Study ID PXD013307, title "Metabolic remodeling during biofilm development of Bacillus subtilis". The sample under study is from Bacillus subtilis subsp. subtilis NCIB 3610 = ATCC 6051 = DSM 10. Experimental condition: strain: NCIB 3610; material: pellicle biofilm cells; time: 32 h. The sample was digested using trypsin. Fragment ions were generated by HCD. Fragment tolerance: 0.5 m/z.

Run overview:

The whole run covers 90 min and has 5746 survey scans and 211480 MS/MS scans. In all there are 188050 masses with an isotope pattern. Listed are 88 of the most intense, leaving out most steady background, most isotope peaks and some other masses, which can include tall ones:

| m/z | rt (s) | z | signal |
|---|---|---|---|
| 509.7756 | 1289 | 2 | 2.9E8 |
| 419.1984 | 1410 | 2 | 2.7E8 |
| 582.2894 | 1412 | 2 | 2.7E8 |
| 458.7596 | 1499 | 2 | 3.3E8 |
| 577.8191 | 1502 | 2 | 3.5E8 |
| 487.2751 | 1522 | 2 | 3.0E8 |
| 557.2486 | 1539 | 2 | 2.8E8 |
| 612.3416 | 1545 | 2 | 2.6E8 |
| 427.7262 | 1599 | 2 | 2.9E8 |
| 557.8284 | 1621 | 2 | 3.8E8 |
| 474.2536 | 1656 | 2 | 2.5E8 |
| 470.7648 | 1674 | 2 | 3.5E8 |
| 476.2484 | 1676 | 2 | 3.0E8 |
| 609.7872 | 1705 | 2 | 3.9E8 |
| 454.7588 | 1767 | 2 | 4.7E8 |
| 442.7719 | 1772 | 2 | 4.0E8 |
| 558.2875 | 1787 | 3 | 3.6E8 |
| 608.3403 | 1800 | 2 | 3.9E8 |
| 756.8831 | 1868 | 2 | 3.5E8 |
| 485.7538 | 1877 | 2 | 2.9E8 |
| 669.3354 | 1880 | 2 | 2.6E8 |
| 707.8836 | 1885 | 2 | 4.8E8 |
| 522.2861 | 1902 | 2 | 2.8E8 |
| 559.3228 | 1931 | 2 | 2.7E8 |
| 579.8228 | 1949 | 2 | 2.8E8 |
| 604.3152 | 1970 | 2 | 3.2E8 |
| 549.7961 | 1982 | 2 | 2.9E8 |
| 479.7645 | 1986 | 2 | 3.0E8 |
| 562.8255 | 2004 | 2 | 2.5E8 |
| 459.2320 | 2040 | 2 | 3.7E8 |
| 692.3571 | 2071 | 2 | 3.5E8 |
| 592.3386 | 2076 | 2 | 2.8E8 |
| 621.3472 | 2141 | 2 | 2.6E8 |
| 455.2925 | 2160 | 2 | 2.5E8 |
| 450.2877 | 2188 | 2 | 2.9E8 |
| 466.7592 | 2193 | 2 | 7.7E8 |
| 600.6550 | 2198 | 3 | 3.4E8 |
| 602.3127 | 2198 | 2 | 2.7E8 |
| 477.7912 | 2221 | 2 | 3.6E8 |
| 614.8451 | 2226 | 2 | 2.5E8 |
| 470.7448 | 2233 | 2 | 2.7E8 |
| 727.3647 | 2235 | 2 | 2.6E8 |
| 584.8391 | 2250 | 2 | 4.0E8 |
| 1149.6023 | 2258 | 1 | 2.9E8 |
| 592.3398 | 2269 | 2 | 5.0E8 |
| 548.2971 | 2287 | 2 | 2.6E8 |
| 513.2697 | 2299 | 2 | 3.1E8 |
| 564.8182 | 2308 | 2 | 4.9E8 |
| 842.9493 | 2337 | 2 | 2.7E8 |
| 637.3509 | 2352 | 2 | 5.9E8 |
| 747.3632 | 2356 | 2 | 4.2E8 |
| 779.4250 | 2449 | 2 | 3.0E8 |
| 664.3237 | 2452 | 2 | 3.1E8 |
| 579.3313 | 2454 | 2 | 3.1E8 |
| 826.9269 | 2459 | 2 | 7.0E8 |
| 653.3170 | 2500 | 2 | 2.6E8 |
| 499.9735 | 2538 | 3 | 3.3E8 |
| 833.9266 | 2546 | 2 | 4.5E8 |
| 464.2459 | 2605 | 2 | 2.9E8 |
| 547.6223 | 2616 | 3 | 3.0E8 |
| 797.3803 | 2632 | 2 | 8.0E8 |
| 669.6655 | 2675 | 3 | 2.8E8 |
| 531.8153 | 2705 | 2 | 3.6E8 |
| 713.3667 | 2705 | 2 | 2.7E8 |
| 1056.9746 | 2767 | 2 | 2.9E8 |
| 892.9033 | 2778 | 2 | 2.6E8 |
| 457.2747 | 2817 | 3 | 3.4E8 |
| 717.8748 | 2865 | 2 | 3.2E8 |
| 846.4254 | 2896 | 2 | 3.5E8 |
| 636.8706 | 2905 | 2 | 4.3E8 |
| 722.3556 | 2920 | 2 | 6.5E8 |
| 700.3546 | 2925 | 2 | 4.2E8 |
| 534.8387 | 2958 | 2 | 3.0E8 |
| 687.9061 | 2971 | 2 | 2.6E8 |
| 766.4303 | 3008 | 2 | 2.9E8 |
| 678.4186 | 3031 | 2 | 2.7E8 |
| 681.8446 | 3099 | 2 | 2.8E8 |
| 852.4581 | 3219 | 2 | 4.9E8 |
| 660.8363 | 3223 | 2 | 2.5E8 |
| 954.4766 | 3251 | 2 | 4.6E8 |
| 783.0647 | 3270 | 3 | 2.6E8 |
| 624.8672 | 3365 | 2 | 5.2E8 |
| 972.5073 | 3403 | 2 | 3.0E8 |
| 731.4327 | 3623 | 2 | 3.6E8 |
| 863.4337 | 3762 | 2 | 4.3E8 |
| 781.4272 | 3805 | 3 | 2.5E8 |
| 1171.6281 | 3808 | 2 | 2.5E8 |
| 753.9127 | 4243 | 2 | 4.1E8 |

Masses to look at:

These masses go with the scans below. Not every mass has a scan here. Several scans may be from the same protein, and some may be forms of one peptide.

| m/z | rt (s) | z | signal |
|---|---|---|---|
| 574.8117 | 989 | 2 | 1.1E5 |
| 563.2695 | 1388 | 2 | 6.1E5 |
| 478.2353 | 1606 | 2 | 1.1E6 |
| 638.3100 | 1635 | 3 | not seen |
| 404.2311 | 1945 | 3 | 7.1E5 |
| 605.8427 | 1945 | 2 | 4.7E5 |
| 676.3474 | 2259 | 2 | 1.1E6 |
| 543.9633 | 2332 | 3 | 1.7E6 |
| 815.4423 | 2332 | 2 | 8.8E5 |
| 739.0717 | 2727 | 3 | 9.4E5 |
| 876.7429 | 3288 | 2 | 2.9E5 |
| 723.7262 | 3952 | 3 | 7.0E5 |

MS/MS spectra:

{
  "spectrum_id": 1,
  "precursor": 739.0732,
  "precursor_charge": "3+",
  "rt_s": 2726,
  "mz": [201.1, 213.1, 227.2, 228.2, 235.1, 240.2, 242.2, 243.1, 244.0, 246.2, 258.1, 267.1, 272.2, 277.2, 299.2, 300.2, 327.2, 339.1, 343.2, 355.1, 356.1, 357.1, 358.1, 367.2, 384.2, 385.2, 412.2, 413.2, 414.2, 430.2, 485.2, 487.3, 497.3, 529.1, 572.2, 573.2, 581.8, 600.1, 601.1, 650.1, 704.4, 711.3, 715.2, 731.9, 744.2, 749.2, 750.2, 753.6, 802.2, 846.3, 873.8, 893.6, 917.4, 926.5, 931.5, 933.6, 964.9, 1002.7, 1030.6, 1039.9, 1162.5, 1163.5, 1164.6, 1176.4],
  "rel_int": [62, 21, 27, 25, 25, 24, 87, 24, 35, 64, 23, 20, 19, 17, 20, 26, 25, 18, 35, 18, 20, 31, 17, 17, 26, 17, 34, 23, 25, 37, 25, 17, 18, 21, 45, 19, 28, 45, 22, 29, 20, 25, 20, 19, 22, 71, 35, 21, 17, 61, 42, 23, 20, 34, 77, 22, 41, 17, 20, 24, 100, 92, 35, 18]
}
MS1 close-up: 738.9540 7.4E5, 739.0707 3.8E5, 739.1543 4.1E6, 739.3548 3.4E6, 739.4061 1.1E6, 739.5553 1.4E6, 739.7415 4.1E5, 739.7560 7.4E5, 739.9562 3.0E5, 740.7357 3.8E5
Peptide matches:
* AGLLGLSVQDVPSTKPGYGEVK: fairly confident
Source protein: Uncharacterized zinc-type alcohol dehydrogenase-like protein YogA (yogA, O35017)
Peak labels:
mz,ion
246.2,y2
749.2,y7
1162.5,y11
581.8,y11^2
846.3,y16^2
931.5,y18^2
242.2,b3
355.1,b4
412.2,b5
711.3,b8
414.2,y4-18
893.6,y17-18^2
497.3,a6
750.2,y7 M+1
1163.5,y11 M+1

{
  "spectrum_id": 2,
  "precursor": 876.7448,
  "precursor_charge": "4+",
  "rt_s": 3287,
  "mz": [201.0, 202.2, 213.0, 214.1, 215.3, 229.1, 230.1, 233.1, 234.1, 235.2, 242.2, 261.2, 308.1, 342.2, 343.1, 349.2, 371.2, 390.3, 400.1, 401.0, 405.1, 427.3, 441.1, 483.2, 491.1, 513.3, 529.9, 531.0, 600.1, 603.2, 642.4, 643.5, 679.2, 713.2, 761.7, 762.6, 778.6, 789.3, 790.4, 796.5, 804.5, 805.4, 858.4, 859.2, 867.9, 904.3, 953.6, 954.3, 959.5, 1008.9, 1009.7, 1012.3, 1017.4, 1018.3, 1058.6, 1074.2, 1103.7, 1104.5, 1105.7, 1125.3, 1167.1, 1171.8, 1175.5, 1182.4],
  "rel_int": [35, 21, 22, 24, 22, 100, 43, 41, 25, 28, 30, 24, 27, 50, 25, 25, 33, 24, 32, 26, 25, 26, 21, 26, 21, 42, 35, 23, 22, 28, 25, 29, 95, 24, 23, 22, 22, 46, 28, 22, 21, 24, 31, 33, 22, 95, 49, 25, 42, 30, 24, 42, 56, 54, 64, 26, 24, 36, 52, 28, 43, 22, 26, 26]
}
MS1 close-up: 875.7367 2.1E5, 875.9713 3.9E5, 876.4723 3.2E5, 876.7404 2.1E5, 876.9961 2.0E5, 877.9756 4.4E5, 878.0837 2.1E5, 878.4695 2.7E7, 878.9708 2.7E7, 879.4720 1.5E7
Peptide matches:
* KLALQNAGYVINAIQVGGYKPSTVIDFEIPKR with an M+1 precursor: fairly confident
Source protein: Alpha-galactosidase (melA, O34645)
Peak labels:
mz,ion
400.1,y3
513.3,y4
642.4,y5
789.3,y6
603.2,y16^3
953.6,y17^2
1074.2,y19^2
1167.1,y21^2
242.2,b2
959.5,b9
1058.6,b10
529.9,b10^2
643.5,b12^2
214.1,a2
796.5,b8 or b23^3
904.3,y7 or y16^2
1017.4,y8 or y18^2
790.4,y6 M+1

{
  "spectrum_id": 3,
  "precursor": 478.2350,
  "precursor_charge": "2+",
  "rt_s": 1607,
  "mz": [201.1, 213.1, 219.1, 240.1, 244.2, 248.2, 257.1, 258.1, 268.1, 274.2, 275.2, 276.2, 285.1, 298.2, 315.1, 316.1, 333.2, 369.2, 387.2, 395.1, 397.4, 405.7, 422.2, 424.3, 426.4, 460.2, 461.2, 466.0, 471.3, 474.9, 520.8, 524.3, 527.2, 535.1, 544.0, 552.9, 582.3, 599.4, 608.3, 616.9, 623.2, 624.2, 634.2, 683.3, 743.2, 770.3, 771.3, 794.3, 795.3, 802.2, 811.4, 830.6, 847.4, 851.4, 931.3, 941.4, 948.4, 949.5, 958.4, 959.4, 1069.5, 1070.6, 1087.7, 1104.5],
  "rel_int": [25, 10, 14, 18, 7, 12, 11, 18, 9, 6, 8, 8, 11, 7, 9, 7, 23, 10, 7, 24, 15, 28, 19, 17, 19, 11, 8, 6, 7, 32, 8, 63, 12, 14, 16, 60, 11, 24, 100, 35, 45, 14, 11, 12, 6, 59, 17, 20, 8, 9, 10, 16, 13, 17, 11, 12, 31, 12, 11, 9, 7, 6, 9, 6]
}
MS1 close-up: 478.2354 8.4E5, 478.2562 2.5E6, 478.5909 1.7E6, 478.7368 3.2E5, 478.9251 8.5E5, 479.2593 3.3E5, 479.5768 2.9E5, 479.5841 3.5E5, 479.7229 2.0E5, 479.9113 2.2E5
Peptide matches:
* NAFVEGYR: leaning
Source protein: Stage V sporulation protein D (spoVD, Q03524), if the peptide is right
Peak labels:
mz,ion
395.1,y3
524.3,y4
623.2,y5
770.3,y6
333.2,b3
315.1,b3-18
624.2,y5 M+1
771.3,y6 M+1

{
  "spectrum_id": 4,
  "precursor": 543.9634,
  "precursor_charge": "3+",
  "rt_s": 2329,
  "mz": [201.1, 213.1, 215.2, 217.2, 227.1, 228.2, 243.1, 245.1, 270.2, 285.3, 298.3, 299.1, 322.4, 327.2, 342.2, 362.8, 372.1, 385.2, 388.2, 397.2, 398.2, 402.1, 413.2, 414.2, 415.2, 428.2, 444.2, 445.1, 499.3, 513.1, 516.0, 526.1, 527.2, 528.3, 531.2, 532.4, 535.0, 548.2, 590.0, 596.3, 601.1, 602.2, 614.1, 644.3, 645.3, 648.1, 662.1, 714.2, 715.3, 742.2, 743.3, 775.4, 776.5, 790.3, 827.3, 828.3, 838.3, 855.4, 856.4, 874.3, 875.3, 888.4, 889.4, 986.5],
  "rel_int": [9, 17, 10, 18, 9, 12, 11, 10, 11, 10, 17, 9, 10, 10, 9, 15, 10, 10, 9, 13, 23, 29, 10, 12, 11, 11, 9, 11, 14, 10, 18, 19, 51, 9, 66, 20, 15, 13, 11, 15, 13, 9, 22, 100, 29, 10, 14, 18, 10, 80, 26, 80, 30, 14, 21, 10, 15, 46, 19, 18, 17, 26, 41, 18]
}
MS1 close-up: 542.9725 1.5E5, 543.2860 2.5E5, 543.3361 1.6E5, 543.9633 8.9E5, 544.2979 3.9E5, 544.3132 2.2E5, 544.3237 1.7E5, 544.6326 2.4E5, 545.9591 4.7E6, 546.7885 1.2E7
Peptide matches:
* RLQESQLMLENLR: confident
Source protein: Alpha-galactosidase (melA, O34645)
Peak labels:
mz,ion
402.1,y3
531.2,y4
644.3,y5
775.4,y6
388.2,y6^2
888.4,y7
445.1,y7^2
398.2,b3
527.2,b4
614.1,b5
742.2,b6
372.1,b6^2
855.4,b7
428.2,b7^2
986.5,b8
596.3,b5-18
270.2,b2 or y2-18
528.3,b4 M+1
532.4,y4 M+1
645.3,y5 M+1
743.3,b6 M+1
776.5,y6 M+1
856.4,b7 M+1

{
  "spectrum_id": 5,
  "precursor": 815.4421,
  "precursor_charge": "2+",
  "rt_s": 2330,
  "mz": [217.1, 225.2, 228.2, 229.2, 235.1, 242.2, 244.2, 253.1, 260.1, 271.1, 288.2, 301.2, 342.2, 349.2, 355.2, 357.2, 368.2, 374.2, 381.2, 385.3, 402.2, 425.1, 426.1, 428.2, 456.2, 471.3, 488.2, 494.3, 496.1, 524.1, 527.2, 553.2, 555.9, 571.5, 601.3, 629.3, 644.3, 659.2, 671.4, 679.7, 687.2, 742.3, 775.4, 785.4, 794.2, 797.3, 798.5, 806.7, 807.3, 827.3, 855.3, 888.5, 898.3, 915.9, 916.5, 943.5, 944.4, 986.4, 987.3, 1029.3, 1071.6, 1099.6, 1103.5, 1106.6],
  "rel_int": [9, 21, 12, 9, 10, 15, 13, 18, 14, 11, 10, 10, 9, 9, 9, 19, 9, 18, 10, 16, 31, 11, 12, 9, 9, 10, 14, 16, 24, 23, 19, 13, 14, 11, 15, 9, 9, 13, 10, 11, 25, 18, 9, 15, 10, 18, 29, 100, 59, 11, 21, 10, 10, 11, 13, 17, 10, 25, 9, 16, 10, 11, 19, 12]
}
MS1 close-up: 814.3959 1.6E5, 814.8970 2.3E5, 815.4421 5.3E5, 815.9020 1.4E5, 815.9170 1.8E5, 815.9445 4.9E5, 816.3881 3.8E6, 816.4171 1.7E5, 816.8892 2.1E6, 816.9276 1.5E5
The same neutral mass as scan 4, at another charge and at about the same time. Recurring here: that scan's b4, b6, b7, b8, y3, y5, y6 and y7.
Peptide matches:
* RLQESQLMLENLR: confident
Source protein: Alpha-galactosidase (melA, O34645)
Peak labels:
mz,ion
288.2,y2
402.2,y3
644.3,y5
775.4,y6
888.5,y7
1103.5,y9
527.2,b4
742.3,b6
855.3,b7
986.4,b8
1099.6,b9
271.1,y2-17
253.1,b2-17
381.2,b3-17
242.2,a2
806.7,parent-18^2
807.3,parent-17^2
987.3,b8 M+1

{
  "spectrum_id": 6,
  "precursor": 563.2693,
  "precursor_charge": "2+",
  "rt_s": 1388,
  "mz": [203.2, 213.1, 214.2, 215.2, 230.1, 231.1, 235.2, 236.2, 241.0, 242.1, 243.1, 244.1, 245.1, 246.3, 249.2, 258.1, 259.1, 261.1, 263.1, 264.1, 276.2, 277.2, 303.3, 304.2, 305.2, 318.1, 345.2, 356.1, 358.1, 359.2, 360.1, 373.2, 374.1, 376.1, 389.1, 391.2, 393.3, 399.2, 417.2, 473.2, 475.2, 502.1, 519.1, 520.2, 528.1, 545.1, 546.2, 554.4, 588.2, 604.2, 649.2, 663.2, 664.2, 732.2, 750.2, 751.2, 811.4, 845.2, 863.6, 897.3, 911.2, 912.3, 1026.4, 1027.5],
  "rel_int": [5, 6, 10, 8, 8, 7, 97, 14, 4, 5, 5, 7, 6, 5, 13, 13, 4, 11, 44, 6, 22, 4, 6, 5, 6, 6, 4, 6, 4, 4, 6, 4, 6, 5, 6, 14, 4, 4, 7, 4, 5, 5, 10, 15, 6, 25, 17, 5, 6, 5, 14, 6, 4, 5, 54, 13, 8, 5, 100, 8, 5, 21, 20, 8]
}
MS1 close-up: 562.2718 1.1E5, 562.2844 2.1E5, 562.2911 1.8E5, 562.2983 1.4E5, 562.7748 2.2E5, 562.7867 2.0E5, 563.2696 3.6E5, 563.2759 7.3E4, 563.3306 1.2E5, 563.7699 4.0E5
Peptide matches:
* VYLTEEDEK: confident
Source protein: Stage V sporulation protein D (spoVD, Q03524)
Peak labels:
mz,ion
276.2,y2
391.2,y3
520.2,y4
649.2,y5
750.2,y6
863.6,y7
1026.4,y8
263.1,b2
376.1,b3
258.1,y2-18
373.2,y3-18
374.1,y3-17
732.2,y6-18
358.1,b3-18
588.2,b5-18
235.2,a2
751.2,y6 M+1
1027.5,y8 M+1

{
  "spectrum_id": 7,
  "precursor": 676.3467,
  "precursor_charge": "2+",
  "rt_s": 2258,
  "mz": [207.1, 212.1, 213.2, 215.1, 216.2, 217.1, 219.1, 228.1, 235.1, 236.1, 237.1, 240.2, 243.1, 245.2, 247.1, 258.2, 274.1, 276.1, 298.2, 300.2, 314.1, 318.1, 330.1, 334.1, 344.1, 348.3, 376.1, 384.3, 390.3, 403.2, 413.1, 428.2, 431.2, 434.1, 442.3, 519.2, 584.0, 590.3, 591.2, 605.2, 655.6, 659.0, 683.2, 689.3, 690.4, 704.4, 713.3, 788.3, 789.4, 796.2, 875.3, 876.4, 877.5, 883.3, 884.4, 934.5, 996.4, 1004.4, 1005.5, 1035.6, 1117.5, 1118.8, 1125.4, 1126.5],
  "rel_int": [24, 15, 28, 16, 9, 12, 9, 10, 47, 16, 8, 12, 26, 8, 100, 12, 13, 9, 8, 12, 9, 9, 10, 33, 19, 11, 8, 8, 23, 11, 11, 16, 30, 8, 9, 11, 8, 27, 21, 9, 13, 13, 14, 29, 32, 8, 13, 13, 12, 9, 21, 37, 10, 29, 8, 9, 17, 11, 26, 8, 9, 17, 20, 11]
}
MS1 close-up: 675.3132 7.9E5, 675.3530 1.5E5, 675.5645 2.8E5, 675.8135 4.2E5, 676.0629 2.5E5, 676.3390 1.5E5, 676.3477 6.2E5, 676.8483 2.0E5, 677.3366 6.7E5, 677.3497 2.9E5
Peptide matches:
* YALESVVAEGTGR: confident
Source protein: Stage V sporulation protein D (spoVD, Q03524)
Peak labels:
mz,ion
390.3,y4
519.2,y5
590.3,y6
689.3,y7
788.3,y8
875.3,y9
1004.4,y10
1117.5,y11
235.1,b2
348.3,b3
215.1,y2-17
217.1,b2-18
330.1,b3-18
207.1,a2

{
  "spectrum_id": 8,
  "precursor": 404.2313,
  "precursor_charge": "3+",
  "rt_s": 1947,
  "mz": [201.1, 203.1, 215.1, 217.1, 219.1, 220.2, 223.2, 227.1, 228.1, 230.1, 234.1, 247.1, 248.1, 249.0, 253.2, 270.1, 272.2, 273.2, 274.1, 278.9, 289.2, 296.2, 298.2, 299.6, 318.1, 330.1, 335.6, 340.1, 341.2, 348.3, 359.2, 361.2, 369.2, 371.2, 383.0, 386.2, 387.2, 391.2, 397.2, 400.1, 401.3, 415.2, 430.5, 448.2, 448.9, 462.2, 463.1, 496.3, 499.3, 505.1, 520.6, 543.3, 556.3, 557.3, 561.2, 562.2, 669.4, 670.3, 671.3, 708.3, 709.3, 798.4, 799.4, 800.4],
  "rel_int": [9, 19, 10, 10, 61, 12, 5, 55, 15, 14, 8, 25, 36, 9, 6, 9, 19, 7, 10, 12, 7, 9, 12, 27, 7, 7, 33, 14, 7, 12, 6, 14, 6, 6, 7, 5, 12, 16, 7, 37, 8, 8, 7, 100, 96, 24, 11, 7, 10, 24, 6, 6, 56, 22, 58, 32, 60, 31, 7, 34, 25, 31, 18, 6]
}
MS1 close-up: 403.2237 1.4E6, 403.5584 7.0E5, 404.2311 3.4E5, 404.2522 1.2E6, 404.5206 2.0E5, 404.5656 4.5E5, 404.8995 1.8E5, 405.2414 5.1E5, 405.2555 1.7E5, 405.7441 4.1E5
Peptide matches:
* DSLPELGVKPR: confident
Source protein: Stage V sporulation protein D (spoVD, Q03524)
Peak labels:
mz,ion
272.2,y2
499.3,y4
556.3,y5
278.9,y5^2
669.4,y6
335.6,y6^2
798.4,y7
448.2,y8^2
505.1,y9^2
203.1,b2
298.2,b3-18
397.2,b8-18^2
400.1,y3 or y7^2
557.3,y5 M+1
670.3,y6 M+1
799.4,y7 M+1

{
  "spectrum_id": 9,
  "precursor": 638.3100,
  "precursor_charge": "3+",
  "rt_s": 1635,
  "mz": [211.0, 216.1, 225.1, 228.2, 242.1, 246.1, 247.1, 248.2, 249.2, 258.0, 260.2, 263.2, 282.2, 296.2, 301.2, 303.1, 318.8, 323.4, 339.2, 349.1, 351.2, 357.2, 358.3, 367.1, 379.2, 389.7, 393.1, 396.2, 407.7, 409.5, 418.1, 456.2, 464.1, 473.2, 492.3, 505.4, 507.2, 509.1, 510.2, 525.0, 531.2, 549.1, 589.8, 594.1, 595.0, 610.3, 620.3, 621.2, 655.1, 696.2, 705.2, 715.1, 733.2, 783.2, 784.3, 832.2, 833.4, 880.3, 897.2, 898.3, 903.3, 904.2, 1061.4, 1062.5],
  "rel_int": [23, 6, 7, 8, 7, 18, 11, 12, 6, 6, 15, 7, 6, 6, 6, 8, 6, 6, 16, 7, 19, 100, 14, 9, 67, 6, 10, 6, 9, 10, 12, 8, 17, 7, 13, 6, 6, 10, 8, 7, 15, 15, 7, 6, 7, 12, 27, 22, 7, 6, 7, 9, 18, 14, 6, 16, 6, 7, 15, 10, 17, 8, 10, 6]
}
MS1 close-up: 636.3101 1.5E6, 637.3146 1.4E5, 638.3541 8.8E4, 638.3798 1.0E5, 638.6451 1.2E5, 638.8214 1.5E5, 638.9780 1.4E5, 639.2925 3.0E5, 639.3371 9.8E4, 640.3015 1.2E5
Peptide matches:
* DRYNPSVAINSYDDRK: confident
Source protein: Alpha-galactosidase (melA, O34645)
Peak labels:
mz,ion
303.1,y2
418.1,y3
696.2,y5
783.2,y6
897.2,y7
549.1,b4
733.2,b6
367.1,b6^2
832.2,b7
903.3,b8
509.1,b9^2
880.3,y7-17
531.2,b4-18
715.1,b6-18
705.2,a6
784.3,y6 M+1
833.4,b7 M+1
898.3,y7 M+1
904.2,b8 M+1

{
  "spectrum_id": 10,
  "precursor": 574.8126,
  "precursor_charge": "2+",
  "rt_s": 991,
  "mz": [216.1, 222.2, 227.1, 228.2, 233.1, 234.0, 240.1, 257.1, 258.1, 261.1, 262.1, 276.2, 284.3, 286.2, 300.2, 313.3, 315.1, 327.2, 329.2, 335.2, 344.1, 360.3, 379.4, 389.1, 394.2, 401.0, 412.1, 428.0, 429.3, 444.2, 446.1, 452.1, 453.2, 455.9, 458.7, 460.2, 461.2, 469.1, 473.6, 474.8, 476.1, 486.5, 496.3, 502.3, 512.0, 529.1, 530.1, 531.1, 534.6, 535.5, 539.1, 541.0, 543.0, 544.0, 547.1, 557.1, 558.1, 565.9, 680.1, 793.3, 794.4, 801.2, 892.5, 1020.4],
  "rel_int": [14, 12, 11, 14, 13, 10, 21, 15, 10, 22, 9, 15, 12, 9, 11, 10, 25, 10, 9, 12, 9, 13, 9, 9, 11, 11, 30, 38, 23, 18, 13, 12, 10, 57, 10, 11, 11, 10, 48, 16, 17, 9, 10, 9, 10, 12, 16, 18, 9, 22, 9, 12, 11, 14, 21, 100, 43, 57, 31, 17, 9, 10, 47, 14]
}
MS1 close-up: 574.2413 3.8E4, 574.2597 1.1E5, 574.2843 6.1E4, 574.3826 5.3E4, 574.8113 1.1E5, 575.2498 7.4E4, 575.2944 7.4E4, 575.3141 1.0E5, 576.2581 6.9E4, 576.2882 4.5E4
Peptide matches:
* KQVISEETSK: confident
Source protein: Stage V sporulation protein D (spoVD, Q03524)
Peak labels:
mz,ion
335.2,y3
680.1,y6
793.3,y7
892.5,y8
1020.4,y9
257.1,b2
469.1,b4
216.1,y2-18
240.1,b2-17
565.9,parent-18^2
794.4,y7 M+1

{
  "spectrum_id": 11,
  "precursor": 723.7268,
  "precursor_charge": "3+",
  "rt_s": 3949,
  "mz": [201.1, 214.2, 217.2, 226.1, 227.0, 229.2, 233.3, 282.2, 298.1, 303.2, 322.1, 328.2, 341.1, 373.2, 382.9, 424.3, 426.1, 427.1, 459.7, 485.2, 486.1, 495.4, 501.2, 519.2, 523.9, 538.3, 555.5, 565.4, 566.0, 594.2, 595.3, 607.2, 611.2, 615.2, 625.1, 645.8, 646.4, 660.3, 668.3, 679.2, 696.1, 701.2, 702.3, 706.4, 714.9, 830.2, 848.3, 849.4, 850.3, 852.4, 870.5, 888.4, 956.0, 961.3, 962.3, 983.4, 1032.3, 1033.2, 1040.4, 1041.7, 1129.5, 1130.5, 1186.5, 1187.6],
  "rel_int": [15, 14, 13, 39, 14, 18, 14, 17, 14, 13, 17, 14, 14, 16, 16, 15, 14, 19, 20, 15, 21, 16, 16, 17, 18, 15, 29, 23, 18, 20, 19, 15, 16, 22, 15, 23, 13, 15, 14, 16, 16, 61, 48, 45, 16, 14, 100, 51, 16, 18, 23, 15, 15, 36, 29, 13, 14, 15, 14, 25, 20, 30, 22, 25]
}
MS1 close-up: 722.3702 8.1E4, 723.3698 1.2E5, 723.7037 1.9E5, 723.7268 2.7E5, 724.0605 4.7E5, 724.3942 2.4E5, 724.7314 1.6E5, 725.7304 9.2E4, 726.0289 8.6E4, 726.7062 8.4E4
Peptide matches:
* KIDVVLDSIGPALFSEYFR: confident
Source protein: Uncharacterized zinc-type alcohol dehydrogenase-like protein YogA (yogA, O35017)
Peak labels:
mz,ion
322.1,y2
485.2,y3
701.2,y5
848.3,y6
961.3,y7
1129.5,y9
565.4,y9^2
1186.5,y10
870.5,b8
538.3,b5-17
214.2,a2
849.4,y6 M+1

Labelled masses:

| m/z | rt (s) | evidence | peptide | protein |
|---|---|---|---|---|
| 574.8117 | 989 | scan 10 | KQVISEETSK | spoVD |
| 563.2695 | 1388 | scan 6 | VYLTEEDEK | spoVD |
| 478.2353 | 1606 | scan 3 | NAFVEGYR (uncertain) | spoVD, if the peptide is right |
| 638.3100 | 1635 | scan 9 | DRYNPSVAINSYDDRK | melA |
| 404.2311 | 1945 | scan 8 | DSLPELGVKPR | spoVD |
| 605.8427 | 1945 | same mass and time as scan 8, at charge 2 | DSLPELGVKPR | spoVD |
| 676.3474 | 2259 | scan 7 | YALESVVAEGTGR | spoVD |
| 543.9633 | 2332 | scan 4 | RLQESQLMLENLR | melA |
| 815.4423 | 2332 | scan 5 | RLQESQLMLENLR | melA |
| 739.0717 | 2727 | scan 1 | AGLLGLSVQDVPSTKPGYGEVK | yogA |
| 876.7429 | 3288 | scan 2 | KLALQNAGYVINAIQVGGYKPSTVIDFEIPKR with an M+1 precursor | melA |
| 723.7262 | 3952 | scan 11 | KIDVVLDSIGPALFSEYFR | yogA |

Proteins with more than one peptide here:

- Scans 1 and 11: 2 peptides of Uncharacterized zinc-type alcohol dehydrogenase-like protein YogA (yogA, O35017). These scans cover residues 10-31 and 221-239 of its 329 residues.
- Scans 2, 4, 5 and 9: 3 peptides of Alpha-galactosidase (melA, O34645). These scans cover residues 42-101 of its 432 residues.
- Scans 6, 7, 8 and 10: 4 peptides of Stage V sporulation protein D (spoVD, Q03524). These scans cover residues 459-468, 472-484, 558-568 and 634-642 of its 646 residues. Scan 3 may belong here too.